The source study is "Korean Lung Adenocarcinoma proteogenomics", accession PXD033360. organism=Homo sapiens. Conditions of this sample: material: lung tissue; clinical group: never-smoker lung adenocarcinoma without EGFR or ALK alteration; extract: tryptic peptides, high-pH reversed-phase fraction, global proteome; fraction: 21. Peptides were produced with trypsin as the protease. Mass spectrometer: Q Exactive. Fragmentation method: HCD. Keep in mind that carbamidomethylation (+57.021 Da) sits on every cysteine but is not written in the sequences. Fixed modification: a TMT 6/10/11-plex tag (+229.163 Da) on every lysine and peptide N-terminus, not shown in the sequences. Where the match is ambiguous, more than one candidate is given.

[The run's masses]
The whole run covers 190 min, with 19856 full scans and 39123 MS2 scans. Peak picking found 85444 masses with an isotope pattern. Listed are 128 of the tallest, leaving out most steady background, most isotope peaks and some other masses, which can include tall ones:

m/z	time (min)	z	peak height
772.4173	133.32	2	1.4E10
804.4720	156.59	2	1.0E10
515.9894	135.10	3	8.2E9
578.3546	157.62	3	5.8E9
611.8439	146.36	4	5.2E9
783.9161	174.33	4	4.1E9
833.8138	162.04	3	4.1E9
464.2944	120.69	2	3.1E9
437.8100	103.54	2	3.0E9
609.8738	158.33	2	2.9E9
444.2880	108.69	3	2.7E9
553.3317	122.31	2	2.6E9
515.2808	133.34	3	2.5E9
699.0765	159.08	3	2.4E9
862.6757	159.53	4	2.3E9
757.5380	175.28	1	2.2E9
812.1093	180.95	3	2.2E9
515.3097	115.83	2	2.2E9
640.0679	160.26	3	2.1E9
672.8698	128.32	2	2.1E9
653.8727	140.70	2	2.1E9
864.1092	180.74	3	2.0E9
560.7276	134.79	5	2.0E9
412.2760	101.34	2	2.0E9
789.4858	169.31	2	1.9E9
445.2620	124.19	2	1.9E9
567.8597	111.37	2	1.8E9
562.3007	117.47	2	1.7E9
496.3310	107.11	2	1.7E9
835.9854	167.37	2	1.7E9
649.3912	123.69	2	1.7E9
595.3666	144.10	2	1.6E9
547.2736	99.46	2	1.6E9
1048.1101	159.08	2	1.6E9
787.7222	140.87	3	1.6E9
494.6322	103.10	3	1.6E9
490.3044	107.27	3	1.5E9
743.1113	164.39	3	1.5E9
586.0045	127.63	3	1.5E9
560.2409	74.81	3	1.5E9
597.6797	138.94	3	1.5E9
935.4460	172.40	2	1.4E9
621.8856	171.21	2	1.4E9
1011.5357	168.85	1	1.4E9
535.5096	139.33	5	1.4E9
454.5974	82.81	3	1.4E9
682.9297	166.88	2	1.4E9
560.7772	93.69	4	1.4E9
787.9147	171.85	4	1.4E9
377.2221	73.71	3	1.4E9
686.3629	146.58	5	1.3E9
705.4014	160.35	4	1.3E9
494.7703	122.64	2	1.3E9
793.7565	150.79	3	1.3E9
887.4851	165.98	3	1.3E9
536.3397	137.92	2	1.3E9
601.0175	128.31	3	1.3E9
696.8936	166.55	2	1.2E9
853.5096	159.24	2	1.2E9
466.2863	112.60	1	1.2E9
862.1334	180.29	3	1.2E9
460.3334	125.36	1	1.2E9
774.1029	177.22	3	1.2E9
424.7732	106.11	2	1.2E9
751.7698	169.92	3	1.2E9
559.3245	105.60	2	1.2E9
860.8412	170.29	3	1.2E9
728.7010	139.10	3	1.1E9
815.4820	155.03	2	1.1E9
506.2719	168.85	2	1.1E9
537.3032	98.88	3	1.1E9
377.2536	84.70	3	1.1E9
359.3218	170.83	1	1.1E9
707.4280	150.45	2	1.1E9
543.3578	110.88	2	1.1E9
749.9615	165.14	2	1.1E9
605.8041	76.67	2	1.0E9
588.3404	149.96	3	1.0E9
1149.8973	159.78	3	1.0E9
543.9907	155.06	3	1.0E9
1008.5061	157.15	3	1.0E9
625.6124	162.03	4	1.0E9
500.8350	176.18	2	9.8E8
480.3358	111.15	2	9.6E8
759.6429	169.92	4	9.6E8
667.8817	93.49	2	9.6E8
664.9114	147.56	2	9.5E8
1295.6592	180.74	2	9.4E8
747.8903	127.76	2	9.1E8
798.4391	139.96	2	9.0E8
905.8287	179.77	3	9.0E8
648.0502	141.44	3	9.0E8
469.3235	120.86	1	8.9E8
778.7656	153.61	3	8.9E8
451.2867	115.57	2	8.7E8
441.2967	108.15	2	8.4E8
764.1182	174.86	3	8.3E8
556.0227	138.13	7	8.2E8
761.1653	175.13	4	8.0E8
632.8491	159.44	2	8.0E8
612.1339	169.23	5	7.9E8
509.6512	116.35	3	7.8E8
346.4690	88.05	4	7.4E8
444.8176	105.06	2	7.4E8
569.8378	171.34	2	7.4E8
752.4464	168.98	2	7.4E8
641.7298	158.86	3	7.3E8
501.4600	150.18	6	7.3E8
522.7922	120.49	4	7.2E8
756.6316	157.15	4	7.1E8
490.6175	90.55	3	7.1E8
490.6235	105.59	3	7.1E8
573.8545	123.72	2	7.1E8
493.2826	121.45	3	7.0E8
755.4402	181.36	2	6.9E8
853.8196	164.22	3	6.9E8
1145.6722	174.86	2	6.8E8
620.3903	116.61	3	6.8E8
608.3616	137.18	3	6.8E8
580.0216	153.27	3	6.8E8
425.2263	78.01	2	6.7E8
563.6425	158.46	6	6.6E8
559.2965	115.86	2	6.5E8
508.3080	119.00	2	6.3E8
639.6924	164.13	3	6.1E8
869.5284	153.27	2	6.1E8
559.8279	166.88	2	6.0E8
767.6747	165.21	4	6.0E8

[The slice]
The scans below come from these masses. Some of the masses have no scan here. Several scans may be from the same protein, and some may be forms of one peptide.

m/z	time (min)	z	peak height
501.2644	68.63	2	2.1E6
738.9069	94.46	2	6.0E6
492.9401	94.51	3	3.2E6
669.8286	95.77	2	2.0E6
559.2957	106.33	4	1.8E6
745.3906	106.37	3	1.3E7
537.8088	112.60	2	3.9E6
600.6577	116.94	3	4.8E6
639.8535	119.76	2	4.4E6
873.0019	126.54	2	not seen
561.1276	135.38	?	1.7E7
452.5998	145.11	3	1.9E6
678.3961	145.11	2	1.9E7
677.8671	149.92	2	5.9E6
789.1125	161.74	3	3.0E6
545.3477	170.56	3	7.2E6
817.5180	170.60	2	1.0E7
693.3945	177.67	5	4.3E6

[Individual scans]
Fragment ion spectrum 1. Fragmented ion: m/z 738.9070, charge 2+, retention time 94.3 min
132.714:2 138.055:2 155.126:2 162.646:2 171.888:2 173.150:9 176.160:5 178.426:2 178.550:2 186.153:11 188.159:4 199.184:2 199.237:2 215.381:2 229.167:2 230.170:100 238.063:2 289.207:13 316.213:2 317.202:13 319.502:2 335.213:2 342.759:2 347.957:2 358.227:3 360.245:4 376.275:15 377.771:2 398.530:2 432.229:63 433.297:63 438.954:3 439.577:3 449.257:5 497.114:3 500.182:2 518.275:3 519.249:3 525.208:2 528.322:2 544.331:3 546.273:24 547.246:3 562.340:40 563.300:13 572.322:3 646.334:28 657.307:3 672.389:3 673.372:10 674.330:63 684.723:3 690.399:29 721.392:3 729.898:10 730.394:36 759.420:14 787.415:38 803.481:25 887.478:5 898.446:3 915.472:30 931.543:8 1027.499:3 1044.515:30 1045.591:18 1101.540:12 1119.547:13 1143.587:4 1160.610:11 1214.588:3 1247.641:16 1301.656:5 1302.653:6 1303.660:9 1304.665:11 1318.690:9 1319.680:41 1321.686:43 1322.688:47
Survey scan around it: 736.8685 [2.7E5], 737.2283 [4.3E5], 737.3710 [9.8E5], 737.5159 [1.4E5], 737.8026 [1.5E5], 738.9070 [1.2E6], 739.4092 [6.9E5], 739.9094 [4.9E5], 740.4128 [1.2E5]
Hits:
  SDNQLQEGK | 0.99
Assigned peaks: tag ion (230.17); a1 (289.21); b1 (317.20); y1 (376.28); b2 (432.23); y2 (433.30); a3 (518.28); y3-H2O (544.33); b3 (546.27); y3 (562.34); a4 (646.33); b4-NH3 (657.31); y4-H2O (672.39); y4-NH3 (673.37); b4 (674.33); y4 (690.40); precursor-H2O(2+) (729.90); precursor-NH3(2+) (730.39); a5 (759.42); b5 (787.42); y5 (803.48); a6 (887.48); b6-NH3 (898.45); b6 (915.47); y6 (931.54); b7 (1044.52); y7 (1045.59); b8 (1101.54); y8-NH3 (1143.59); y8 (1160.61)

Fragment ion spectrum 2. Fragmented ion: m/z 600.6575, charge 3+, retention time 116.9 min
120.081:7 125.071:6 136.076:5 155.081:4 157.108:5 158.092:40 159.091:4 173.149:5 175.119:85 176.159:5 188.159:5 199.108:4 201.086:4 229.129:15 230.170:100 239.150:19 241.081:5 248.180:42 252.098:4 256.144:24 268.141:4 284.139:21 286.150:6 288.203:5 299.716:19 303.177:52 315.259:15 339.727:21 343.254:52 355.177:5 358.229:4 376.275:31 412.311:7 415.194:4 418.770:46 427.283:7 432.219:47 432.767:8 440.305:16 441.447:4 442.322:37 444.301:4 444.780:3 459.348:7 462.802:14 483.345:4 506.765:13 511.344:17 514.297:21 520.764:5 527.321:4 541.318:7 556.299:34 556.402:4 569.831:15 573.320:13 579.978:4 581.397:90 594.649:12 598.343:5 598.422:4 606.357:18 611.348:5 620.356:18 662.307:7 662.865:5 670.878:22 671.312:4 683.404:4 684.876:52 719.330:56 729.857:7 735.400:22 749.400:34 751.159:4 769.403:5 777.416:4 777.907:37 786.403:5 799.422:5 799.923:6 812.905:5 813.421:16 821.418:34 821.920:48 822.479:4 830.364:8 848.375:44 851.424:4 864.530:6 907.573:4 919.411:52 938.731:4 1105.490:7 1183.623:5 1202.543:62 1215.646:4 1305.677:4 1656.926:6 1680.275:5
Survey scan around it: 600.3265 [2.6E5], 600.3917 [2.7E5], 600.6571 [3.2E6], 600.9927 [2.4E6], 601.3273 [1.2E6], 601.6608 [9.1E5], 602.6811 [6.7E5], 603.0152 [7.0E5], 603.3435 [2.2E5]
Hits:
  IVRPWAEGTEEGAR | 0.99
Assigned peaks: y1-H2O (157.11); y1-NH3 (158.09); imm(W) (159.09); y1 (175.12); int. AE (201.09); y2-NH3 (229.13); tag ion (230.17); int. PW-CO (256.14); int. PW (284.14); y3-NH3 (286.15); b3(2+) (299.72); y3 (303.18); a1 (315.26); b4-NH3(2+) (339.73); b1 (343.25); int. PWA (355.18); y4-NH3 (415.19); y4 (432.22); b5-NH3(2+) (432.77); b2 (442.32); b7(2+) (541.32); b8(2+) (569.83); b3-NH3 (581.40); precursor-H2O(3+) (594.65); b3 (598.42); b9-H2O(2+) (611.35); b9(2+) (620.36); y6 (662.31); y12-NH3(2+) (671.31); b10(2+) (684.88); y7 (719.33); b11(2+) (749.40); b12(2+) (777.91); b13(2+) (813.42); y8-H2O (830.36); y8 (848.38); b5-NH3 (864.53); y9 (919.41); y10 (1105.49); y11 (1202.54)

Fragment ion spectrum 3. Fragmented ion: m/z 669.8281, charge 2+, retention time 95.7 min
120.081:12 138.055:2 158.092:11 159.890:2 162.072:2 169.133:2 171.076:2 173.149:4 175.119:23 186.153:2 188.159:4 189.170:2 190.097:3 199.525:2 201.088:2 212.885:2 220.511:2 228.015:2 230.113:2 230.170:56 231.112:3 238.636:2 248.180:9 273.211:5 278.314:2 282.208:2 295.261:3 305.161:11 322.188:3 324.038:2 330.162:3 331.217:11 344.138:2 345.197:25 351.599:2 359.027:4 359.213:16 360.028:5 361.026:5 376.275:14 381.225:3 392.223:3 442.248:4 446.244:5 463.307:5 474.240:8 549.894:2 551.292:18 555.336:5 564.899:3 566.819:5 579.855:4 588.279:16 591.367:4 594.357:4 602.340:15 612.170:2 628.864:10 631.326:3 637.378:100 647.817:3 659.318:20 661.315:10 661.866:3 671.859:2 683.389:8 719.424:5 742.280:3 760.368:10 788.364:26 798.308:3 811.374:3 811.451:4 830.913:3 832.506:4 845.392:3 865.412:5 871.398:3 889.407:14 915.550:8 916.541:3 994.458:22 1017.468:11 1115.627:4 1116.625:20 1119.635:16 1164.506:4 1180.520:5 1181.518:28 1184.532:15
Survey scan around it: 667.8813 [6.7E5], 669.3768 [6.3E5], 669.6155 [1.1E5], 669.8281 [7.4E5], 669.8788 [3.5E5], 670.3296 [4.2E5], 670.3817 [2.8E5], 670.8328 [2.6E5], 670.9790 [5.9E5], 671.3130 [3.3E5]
Hits:
  DENAETQFR | 0.99
Assigned peaks: imm(F) (120.08); y1-NH3 (158.09); y1 (175.12); tag ion (230.17); y2-NH3 (305.16); y2 (322.19); b1 (345.20); a2 (446.24); b2 (474.24); y4 (551.29); b3 (588.28); a4 (631.33); b4 (659.32); precursor-NH3(2+) (661.32); a5 (760.37); b5 (788.36); y7 (865.41); b6-H2O (871.40); b6 (889.41); y8 (994.46); b7 (1017.47)

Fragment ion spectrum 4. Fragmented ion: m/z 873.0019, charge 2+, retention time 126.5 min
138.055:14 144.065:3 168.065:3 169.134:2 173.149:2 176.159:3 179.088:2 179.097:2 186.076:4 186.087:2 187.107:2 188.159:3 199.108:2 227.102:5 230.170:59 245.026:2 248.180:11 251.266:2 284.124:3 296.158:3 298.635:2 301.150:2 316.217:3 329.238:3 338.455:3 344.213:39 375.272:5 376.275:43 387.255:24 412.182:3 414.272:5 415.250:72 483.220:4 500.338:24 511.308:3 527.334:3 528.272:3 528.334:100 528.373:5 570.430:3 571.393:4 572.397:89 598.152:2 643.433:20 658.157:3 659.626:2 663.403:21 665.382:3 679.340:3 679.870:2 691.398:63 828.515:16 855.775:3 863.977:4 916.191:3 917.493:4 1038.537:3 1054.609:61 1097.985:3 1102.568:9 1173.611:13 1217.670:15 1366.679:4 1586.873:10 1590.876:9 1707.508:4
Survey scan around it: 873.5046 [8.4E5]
Hits:
  NALYPEGQAPVK | 0.99
Assigned peaks: int. GQ (186.09); int. PE-CO (199.11); int. PE (227.10); tag ion (230.17); int. PEG (284.12); a1 (316.22); b1 (344.21); y1 (376.28); a2 (387.26); int. PEGQ (412.18); b2 (415.25); int. PEGQA (483.22); a3 (500.34); b3-NH3 (511.31); b3 (528.33); y3 (572.40); y4 (643.43); a4 (663.40); b4 (691.40); y6 (828.52); b6 (917.49); y8 (1054.61); b8 (1102.57); b9 (1173.61); y9 (1217.67)

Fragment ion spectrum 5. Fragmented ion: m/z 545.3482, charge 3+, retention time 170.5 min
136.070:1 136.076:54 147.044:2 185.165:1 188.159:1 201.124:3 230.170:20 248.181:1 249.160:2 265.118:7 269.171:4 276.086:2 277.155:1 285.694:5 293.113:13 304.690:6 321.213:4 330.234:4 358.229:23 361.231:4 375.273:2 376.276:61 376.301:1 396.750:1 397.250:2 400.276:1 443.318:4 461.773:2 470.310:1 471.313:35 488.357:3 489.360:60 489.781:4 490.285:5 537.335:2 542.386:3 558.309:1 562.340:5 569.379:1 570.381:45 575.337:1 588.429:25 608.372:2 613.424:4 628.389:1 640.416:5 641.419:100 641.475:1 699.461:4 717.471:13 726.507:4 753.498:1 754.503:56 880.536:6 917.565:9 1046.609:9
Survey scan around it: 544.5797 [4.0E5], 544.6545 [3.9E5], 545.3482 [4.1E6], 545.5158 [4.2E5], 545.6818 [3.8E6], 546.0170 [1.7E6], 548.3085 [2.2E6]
Hits:
  QLVAIYEVLK | 0.99
Assigned peaks: imm(Y) (136.08); tag ion (230.17); int. IY-CO (249.16); int. YE-CO (265.12); int. IY (277.16); int. YE (293.11); a1 (330.23); b1 (358.23); y1 (376.28); a2 (443.32); b2 (471.31); y2 (489.36); a3 (542.39); b3 (570.38); y3 (588.43); a4 (613.42); b4 (641.42); y4-H2O (699.46); y4 (717.47); a5 (726.51); b5 (754.50); y5 (880.54); b6 (917.57); b7 (1046.61)

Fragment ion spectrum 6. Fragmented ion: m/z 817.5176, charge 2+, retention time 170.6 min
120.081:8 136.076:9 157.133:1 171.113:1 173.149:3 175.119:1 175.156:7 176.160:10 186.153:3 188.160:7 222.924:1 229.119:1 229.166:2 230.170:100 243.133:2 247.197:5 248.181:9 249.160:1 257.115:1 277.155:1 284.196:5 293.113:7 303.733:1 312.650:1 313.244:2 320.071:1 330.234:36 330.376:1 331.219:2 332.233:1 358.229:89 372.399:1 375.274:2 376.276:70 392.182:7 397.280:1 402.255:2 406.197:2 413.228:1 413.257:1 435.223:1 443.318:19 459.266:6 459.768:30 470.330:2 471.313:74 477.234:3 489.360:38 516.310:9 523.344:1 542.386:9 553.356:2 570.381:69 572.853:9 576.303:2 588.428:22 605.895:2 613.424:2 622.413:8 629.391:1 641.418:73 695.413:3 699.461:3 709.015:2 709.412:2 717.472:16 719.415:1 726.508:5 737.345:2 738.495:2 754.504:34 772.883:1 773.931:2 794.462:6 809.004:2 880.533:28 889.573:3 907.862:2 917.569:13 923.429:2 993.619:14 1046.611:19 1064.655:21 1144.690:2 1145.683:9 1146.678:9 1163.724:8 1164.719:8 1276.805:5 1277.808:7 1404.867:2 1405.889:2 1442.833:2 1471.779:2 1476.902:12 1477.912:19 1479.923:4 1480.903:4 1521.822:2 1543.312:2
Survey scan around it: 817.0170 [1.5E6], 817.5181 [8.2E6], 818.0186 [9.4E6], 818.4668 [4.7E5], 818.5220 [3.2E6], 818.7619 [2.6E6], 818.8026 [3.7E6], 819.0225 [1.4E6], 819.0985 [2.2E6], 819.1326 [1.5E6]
Same neutral mass as scan 5, in a different charge state and at about the same time. The peaks in common include that scan's b5, b6, b7, y1, y2, y3, y4 and y5.
Hits:
  QLVAIYEVLK | 0.99
Assigned peaks: imm(Y) (136.08); int. VA (171.11); int. EV (229.12); tag ion (230.17); int. IY-CO (249.16); int. IY (277.16); int. LVA (284.20); int. YE (293.11); a1 (330.23); b1 (358.23); y1 (376.28); int. YEV (392.18); int. LVAI (397.28); int. IYE (406.20); a2 (443.32); b2 (471.31); int. AIYE (477.23); y2 (489.36); a3 (542.39); b3-NH3 (553.36); b3 (570.38); y3 (588.43); a4 (613.42); b4 (641.42); y4-H2O (699.46); y4 (717.47); a5 (726.51); b5 (754.50); precursor-NH3(2+) (809.00); y5 (880.53); a6 (889.57); b6 (917.57); y6 (993.62); b7 (1046.61); y7 (1064.66); b8 (1145.68); b8 M+1 (1146.68); y8 (1163.72); y8 M+1 (1164.72); y9 (1276.81); y9 M+1 (1277.81)

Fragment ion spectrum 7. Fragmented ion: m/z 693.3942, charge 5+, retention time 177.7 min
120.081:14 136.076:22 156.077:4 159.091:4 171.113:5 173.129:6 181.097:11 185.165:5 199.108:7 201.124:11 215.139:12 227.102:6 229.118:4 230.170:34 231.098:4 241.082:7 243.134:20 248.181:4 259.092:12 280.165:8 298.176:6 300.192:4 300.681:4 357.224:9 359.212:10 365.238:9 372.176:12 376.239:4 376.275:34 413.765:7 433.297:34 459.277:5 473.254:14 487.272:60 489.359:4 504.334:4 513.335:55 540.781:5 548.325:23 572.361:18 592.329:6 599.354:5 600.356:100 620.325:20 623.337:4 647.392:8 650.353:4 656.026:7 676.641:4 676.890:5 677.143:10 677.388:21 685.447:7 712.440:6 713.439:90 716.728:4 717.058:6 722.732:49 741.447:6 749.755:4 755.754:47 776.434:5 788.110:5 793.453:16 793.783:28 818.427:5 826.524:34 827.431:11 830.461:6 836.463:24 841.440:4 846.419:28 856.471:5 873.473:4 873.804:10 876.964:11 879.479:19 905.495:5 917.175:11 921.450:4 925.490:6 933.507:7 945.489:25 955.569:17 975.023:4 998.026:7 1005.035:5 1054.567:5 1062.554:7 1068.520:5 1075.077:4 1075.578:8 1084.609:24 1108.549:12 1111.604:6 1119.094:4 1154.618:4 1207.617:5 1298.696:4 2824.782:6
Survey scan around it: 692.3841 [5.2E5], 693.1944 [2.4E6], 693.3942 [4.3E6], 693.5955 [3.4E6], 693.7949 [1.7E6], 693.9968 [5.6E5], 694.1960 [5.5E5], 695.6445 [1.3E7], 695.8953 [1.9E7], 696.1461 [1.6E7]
Hits:
  EQLLLEELVSLVNQRDELVRDLDHK via the M+1 peak | 0.95
Assigned peaks: int. SL-CO (173.13); int. SL (201.12); int. LE-CO (215.14); int. DL (229.12); tag ion (230.17); int. EE-CO (231.10); int. EE-H2O (241.08); int. LE (243.13); int. EE (259.09); int. LVS (300.19); b1 (359.21); int. LEE (372.18); y1 (376.28); a2 (459.28); b2 (487.27); y2 (513.34); a3 (572.36); b3 (600.36); y14(3+) (656.03); y9(2+) (677.39); a4 (685.45); b4 (713.44); y16(3+) (722.73); y4 (741.45); y17(3+) (755.75); y18(3+) (793.45); y18(3+) M+1 (793.78); b5 (826.52); y19(3+) (836.46); y5 (856.47); y20(3+) (879.48); y21(3+) (917.18); y13-NH3(2+) (925.49); b6 (955.57); y14-NH3(2+) (975.02); y16-NH3(2+) (1075.08); y16-NH3(2+) M+1 (1075.58); b7 (1084.61)

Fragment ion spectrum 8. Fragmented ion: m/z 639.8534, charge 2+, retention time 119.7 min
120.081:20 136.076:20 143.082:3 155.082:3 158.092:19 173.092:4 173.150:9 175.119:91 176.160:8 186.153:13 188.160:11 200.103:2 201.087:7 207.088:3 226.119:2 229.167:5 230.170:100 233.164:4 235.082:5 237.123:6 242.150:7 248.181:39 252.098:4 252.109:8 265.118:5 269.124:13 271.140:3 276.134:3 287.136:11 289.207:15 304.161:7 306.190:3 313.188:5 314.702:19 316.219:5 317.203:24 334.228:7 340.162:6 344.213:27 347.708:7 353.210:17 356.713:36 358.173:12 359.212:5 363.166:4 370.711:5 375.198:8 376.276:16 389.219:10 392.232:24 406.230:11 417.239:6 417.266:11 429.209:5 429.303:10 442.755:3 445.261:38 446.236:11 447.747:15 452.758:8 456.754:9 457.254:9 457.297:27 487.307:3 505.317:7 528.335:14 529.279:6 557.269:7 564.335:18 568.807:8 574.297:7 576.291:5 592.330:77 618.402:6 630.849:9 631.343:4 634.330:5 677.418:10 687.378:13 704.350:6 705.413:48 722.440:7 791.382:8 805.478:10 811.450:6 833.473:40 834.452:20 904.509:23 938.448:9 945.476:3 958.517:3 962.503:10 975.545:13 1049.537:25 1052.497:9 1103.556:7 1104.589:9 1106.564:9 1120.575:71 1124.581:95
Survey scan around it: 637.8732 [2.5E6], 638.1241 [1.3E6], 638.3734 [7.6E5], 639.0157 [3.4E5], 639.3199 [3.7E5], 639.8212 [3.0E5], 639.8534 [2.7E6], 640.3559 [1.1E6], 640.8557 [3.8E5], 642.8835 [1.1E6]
Hits:
  SQFLQAAER | 0.99
Assigned peaks: imm(F) (120.08); y1-NH3 (158.09); y1 (175.12); tag ion (230.17); int. QAA (271.14); y2-NH3 (287.14); a1 (289.21); y2 (304.16); int. LQA (313.19); b1 (317.20); y3-NH3 (358.17); y3 (375.20); int. QFL (389.22); a2 (417.27); y4-NH3 (429.21); b2 (445.26); y4 (446.24); y5-NH3 (557.27); a3 (564.34); y5 (574.30); b3 (592.33); precursor-H2O(2+) (630.85); precursor-NH3(2+) (631.34); a4 (677.42); y6 (687.38); b4 (705.41); a5 (805.48); b5 (833.47); y7 (834.45); b6 (904.51); y8-NH3 (945.48); b7-NH3 (958.52); y8 (962.50); b7 (975.55); b8 (1104.59)

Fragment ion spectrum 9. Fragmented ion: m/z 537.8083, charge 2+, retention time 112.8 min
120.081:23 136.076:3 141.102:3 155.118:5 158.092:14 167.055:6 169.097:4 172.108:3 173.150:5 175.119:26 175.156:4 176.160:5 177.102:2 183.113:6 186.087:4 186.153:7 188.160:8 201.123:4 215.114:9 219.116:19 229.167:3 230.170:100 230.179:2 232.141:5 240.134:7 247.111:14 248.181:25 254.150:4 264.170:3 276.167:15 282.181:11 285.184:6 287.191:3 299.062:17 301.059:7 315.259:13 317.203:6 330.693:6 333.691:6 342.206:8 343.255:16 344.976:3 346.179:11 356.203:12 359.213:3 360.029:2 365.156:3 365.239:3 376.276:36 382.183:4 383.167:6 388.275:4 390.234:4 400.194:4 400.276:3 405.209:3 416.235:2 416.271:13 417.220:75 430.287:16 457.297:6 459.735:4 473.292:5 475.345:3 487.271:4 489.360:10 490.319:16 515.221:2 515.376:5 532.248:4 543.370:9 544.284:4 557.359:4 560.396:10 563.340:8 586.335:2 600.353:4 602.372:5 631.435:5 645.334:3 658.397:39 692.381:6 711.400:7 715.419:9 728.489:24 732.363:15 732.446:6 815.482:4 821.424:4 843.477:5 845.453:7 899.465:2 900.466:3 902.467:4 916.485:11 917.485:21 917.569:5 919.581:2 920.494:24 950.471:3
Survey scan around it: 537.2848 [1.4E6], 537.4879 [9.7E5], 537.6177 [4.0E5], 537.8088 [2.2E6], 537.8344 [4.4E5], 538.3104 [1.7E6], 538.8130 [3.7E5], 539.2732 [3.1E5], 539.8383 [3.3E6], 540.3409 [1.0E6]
Hits:
  LSLDGQGR | 0.99
Assigned peaks: y1-NH3 (158.09); y1 (175.12); y2-NH3 (215.11); tag ion (230.17); y2 (232.14); a1 (315.26); b1 (343.26); y4-NH3 (400.19); y4 (417.22); b2 (430.29); y5-NH3 (515.22); a3 (515.38); y5 (532.25); b3 (543.37); y6 (645.33); b4 (658.40); b5 (715.42); y7 (732.36); a6 (815.48); b6 (843.48)

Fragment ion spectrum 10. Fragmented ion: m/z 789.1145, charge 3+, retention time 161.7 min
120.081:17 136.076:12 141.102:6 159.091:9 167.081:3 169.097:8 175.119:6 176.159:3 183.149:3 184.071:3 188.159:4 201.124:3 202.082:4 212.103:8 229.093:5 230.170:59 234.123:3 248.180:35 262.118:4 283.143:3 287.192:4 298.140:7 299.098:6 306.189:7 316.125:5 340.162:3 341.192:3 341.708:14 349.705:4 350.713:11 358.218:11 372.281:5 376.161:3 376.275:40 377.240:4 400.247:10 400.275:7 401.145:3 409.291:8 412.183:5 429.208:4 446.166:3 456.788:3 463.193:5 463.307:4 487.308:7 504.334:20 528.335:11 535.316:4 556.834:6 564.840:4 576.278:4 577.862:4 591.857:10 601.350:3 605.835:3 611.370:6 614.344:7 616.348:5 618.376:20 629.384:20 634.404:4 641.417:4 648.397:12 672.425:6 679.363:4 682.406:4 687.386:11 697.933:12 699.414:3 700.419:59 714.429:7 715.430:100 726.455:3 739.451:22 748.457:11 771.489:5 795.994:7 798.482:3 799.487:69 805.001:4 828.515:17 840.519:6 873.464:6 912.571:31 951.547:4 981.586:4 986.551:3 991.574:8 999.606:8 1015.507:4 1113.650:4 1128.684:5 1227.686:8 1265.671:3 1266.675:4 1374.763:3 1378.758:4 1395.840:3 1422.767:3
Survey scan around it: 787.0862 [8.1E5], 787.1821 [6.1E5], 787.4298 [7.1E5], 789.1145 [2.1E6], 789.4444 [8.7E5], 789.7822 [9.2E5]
Hits:
  GLQTAVLSNNFYLPNQK | 0.99
Assigned peaks: imm(F) (120.08); imm(Y) (136.08); int. SN-H2O (184.07); int. LS (201.12); int. SN (202.08); int. PN (212.10); int. NN (229.09); tag ion (230.17); int. NF-CO (234.12); int. NF (262.12); b1 (287.19); int. SNN (316.13); int. PNQ (340.16); y4-NH3(2+) (349.71); y4(2+) (358.22); a2 (372.28); int. NNF (376.16); y1 (376.28); b2 (400.28); int. LSNN (429.21); int. SNNF (463.19); y2-NH3 (487.31); y2 (504.33); b3 (528.34); y3-NH3 (601.35); b4-H2O (611.37); y3 (618.38); b4 (629.38); a5 (672.43); b5-H2O (682.41); b5 (700.42); y4 (715.43); a6 (771.49); b6 (799.49); y5 (828.52); b7 (912.57); b8-H2O (981.59); y6 (991.57); b8 (999.61); b9 (1113.65); b10 (1227.69); b11 (1374.76)

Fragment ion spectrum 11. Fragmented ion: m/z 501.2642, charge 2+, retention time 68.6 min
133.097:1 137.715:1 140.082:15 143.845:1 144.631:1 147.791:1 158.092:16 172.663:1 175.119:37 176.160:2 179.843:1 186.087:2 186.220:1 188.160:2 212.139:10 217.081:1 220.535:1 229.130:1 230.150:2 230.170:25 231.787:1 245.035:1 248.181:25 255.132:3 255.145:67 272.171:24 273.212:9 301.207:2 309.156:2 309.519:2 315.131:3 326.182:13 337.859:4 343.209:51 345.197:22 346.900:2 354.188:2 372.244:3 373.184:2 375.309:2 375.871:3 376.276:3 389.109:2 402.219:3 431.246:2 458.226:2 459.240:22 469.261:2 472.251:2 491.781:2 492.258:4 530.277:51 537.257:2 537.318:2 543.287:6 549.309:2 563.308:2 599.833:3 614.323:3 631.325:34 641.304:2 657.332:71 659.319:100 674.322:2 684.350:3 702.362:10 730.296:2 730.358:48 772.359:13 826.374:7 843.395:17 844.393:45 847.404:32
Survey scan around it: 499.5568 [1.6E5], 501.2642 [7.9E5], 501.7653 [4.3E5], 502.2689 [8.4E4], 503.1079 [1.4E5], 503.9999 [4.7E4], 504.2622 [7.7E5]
Hits:
  DGGAEAPR | 0.99
Assigned peaks: y1-NH3 (158.09); y1 (175.12); int. GGA (186.09); tag ion (230.17); y2-NH3 (255.15); y2 (272.17); int. GGAE (315.13); y3-NH3 (326.18); y3 (343.21); b1 (345.20); b2 (402.22); a3 (431.25); b3 (459.24); y4 (472.25); precursor-H2O(2+) (492.26); b4 (530.28); y5 (543.29); a5 (631.33); b5-H2O (641.30); y7 (657.33); b5 (659.32); a6 (702.36); b6 (730.36)

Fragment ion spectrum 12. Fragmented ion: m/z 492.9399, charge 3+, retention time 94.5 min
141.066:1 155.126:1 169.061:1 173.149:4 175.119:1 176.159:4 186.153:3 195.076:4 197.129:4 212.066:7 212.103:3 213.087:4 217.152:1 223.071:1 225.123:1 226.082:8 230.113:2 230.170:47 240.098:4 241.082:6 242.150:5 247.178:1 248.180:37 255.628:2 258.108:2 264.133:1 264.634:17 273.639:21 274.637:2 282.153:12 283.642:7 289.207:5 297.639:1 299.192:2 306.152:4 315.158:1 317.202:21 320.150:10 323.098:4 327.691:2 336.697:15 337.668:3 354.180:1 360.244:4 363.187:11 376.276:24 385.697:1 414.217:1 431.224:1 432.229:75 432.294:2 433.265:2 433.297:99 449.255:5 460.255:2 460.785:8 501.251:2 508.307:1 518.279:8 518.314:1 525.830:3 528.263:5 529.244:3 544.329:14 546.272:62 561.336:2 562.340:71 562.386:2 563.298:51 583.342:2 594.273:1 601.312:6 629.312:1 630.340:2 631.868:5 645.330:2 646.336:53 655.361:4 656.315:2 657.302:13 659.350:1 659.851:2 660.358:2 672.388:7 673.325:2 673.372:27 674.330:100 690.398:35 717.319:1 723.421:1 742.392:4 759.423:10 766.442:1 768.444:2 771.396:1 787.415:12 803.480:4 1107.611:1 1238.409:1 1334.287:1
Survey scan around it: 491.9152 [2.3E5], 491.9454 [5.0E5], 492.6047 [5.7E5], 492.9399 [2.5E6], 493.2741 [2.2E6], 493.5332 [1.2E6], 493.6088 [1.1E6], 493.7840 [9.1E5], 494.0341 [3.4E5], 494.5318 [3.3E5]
The same neutral mass as scan 1, in a different charge state and at about the same time. Recurring here: scan 1's b3, b4, b5, y1, y2, y3, y4 and y5.
Hits:
  SDNQLQEGK | 0.99
Assigned peaks: y2(2+) (217.15); int. QE-CO (230.11); tag ion (230.17); int. QE-H2O (240.10); int. QL (242.15); int. QE (258.11); a1 (289.21); b1 (317.20); y4-H2O(2+) (336.70); y1 (376.28); b2-H2O (414.22); b2 (432.23); y2 (433.30); a3 (518.28); b3-H2O (528.26); b3-NH3 (529.24); y3-H2O (544.33); b3 (546.27); y3 (562.34); a4 (646.34); b4-H2O (656.32); b4-NH3 (657.30); y4-H2O (672.39); y4-NH3 (673.37); b4 (674.33); y4 (690.40); a5 (759.42); b5 (787.42); y5 (803.48)

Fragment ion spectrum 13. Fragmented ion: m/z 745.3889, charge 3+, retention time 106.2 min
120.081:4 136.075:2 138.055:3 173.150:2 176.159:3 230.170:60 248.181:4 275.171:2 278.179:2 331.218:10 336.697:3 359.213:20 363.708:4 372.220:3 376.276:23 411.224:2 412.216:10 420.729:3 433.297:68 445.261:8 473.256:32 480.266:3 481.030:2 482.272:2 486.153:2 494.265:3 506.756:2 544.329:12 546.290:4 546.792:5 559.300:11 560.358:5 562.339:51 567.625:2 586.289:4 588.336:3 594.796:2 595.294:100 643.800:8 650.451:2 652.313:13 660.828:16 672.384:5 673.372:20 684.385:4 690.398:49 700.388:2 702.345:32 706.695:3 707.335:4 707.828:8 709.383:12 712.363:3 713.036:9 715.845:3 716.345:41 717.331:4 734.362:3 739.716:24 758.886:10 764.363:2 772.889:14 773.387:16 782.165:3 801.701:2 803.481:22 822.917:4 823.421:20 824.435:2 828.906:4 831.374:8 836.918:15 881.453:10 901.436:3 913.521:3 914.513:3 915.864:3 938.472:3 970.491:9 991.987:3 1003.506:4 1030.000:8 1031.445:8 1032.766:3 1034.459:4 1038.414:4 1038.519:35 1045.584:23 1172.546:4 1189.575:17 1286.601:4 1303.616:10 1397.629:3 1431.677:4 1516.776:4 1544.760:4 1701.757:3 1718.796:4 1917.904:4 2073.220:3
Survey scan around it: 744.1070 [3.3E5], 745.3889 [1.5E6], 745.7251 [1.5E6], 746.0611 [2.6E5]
Against scan 1, this peptide measures about 757.35 Da heavier. Shared peaks include scan 1's y1, y2, y3, y4, y5 and y7. Moved by the same mass: scan 1's b2 to 1189.58 (b8 here), b3 to 1303.62 (b9 here), b4 to 1431.68 (b10 here), b5 to 1544.76 (b11 here).
Hits:
  ENPRNFSDNQLQEGK | 0.99
Assigned peaks: imm(F) (120.08); tag ion (230.17); a1 (331.22); y4-H2O(2+) (336.70); b1 (359.21); b4(2+) (363.71); y1 (376.28); b5-NH3(2+) (412.22); b5(2+) (420.73); y2 (433.30); a2 (445.26); b2 (473.26); b6(2+) (494.27); y3-H2O (544.33); y3 (562.34); b8-H2O(2+) (586.29); b8(2+) (595.29); b9-NH3(2+) (643.80); b9(2+) (652.31); y4-H2O (672.38); y4-NH3 (673.37); y4 (690.40); b10-H2O(2+) (707.34); b10-NH3(2+) (707.83); b4-NH3 (709.38); b10(2+) (716.35); int. PRNFSD (717.33); precursor-NH3(3+) (739.72); b11(2+) (772.89); b11(2+) M+1 (773.39); y5 (803.48); b5-NH3 (823.42); b12(2+) (836.92); y13(2+) (881.45); b13(2+) (901.44); y6-NH3 (914.51); y14(2+) (938.47); b6-NH3 (970.49); y7 (1045.58); b8-NH3 (1172.55); b8 (1189.58); b9-NH3 (1286.60); b9 (1303.62); b10 (1431.68); a11 (1516.78); b11 (1544.76)

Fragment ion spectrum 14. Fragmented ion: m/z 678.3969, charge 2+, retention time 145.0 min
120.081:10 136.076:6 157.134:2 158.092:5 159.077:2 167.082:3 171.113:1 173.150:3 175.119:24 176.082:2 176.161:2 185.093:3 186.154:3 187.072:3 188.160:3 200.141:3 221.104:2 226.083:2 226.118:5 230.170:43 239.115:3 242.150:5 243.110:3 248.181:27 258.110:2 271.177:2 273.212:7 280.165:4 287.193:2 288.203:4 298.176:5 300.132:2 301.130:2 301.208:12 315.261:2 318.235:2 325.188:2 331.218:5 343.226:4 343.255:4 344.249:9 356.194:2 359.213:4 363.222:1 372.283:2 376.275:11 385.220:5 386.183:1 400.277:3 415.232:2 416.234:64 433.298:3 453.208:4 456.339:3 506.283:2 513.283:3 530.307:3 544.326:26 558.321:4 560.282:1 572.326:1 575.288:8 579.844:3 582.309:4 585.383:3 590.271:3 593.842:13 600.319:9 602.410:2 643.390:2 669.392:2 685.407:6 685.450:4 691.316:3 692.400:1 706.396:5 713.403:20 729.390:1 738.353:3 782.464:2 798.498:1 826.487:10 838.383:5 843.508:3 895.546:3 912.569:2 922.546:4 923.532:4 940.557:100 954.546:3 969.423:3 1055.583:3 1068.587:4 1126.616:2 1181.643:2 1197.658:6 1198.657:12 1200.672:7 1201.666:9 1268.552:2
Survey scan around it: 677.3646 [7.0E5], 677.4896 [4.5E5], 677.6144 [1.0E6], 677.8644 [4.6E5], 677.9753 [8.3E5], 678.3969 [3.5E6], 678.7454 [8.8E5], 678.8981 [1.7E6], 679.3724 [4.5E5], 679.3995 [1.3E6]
Hits:
  ADPSILQNLR | 0.99
Assigned peaks: y1-NH3 (158.09); int. PS-H2O (167.08); y1 (175.12); int. PS (185.09); tag ion (230.17); int. LQ (242.15); int. QN (243.11); y2-NH3 (271.18); a1 (273.21); int. PSI-H2O (280.17); y2 (288.20); int. PSI (298.18); b1 (301.21); int. LQN (356.19); y3-NH3 (385.22); b2 (416.23); b3 (513.28); y4 (530.31); a4 (572.33); b4-H2O (582.31); b4 (600.32); y5 (643.39); precursor-H2O(2+) (669.39); a5 (685.41); b5 (713.40); b6 (826.49); y7 (843.51); y8-H2O (922.55); y8-NH3 (923.53); y8 (940.56); b7 (954.55); y9 (1055.58); b8 (1068.59)

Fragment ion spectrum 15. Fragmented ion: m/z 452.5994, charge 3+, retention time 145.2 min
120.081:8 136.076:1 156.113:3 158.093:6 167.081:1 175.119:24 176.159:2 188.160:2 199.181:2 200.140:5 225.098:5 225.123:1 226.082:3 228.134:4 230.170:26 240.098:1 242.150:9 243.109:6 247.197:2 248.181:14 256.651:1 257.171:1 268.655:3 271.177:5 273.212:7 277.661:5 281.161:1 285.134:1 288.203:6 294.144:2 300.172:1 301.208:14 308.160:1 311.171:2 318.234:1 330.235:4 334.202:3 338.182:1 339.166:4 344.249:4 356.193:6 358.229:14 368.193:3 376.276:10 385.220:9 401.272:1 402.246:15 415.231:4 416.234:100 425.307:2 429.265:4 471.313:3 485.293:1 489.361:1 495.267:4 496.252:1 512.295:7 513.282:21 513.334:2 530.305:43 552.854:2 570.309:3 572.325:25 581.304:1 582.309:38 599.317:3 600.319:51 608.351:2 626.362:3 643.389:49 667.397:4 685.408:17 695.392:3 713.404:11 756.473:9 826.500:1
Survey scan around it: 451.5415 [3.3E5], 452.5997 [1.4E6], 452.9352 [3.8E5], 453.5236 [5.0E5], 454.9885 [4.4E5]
Same neutral mass as scan 14, at another charge and at about the same time. The peaks in common include scan 14's b2, b3, b4, b5, y1, y2, y4 and y5.
Hits:
  ADPSILQNLR | 0.99
Assigned peaks: y1-NH3 (158.09); y1 (175.12); int. NL-CO (200.14); int. NL (228.13); tag ion (230.17); int. LQ (242.15); int. QN (243.11); y2-NH3 (271.18); a1 (273.21); y2 (288.20); b1 (301.21); int. LQN (356.19); y3-NH3 (385.22); y3 (402.25); b2 (416.23); a3 (485.29); y4-H2O (512.30); b3 (513.28); y4 (530.31); a4 (572.33); b4-H2O (582.31); b4 (600.32); y5-NH3 (626.36); y5 (643.39); a5 (685.41); b5-H2O (695.39); b5 (713.40); y6 (756.47)

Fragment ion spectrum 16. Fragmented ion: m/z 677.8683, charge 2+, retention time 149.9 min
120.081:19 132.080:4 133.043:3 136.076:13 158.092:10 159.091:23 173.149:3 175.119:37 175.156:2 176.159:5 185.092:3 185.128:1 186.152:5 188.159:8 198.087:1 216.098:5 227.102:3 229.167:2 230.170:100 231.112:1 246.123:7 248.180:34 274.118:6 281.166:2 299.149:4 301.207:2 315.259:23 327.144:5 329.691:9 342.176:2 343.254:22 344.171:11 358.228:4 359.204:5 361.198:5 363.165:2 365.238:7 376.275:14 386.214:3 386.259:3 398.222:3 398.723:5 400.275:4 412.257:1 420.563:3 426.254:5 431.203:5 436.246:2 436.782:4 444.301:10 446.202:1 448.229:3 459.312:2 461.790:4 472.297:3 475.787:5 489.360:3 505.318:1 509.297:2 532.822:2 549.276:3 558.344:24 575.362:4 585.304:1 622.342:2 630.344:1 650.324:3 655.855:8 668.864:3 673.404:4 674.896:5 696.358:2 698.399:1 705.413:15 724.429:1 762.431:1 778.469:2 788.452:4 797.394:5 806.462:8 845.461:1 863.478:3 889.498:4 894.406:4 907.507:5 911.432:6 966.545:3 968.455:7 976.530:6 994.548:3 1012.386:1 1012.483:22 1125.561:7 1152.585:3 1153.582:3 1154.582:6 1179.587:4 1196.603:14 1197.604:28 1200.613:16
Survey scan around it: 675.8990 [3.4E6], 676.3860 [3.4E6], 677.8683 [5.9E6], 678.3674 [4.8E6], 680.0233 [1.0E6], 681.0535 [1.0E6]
Hits:
  ITNFTTSWR | 0.99
Assigned peaks: imm(F) (120.08); y1-NH3 (158.09); imm(W) (159.09); y1 (175.12); tag ion (230.17); a1 (315.26); b1 (343.25); y2-NH3 (344.17); y2 (361.20); int. TNF (363.17); y3-NH3 (431.20); b2 (444.30); y3 (448.23); y4 (549.28); b3 (558.34); y5 (650.32); precursor-H2O(2+) (668.86); b4 (705.41); a5 (778.47); b5-H2O (788.45); y6 (797.39); b5 (806.46); b6-H2O (889.50); y7-NH3 (894.41); b6 (907.51); y7 (911.43); a7 (966.55); b7-H2O (976.53); b7 (994.55); y8 (1012.48)

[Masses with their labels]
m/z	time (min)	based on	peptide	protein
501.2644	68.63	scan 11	DGGAEAPR	EHBP1L1
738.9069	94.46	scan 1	SDNQLQEGK	TAGLN2
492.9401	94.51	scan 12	SDNQLQEGK	TAGLN2
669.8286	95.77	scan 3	DENAETQFR	DNAJC1
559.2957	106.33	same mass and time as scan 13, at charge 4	ENPRNFSDNQLQEGK	TAGLN2
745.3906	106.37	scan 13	ENPRNFSDNQLQEGK	TAGLN2
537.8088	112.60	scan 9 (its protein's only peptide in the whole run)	LSLDGQGR	TTC4 (rests on one peptide)
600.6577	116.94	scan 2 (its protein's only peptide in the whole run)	IVRPWAEGTEEGAR	OS9 (rests on one peptide)
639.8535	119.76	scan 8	SQFLQAAER	TAGLN2
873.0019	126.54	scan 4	NALYPEGQAPVK	TAGLN2
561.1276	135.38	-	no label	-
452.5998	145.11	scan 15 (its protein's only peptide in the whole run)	ADPSILQNLR	CCDC93 (rests on one peptide)
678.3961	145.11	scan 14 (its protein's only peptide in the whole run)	ADPSILQNLR	CCDC93 (rests on one peptide)
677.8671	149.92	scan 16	ITNFTTSWR	EHBP1L1 (or a close relative)
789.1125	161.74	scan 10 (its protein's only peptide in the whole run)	GLQTAVLSNNFYLPNQK	ACAD10 (rests on one peptide)
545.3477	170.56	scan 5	QLVAIYEVLK	DNAJC1
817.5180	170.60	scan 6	QLVAIYEVLK	DNAJC1
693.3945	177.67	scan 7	EQLLLEELVSLVNQRDELVRDLDHK via the M+1 peak	EHBP1L1

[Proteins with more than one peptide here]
- Scans 1, 4, 8, 12 and 13: 4 peptides of Transgelin-2 (TAGLN2, P37802). These scans cover residues 67-78, 94-102 and 157-171 of its 199 residues.
- Scans 3, 5 and 6: 2 peptides of DnaJ homolog subfamily C member 1 (DNAJC1, Q96KC8). These scans cover residues 99-117 of its 554 residues.
- Scans 7, 11 and 16: 3 peptides of EH domain-binding protein 1-like protein 1 (EHBP1L1, Q8N3D4). These scans cover residues 1059-1067, 1220-1227 and 1464-1488 of its 1523 residues. 1 of the peptides could also come from a close relative.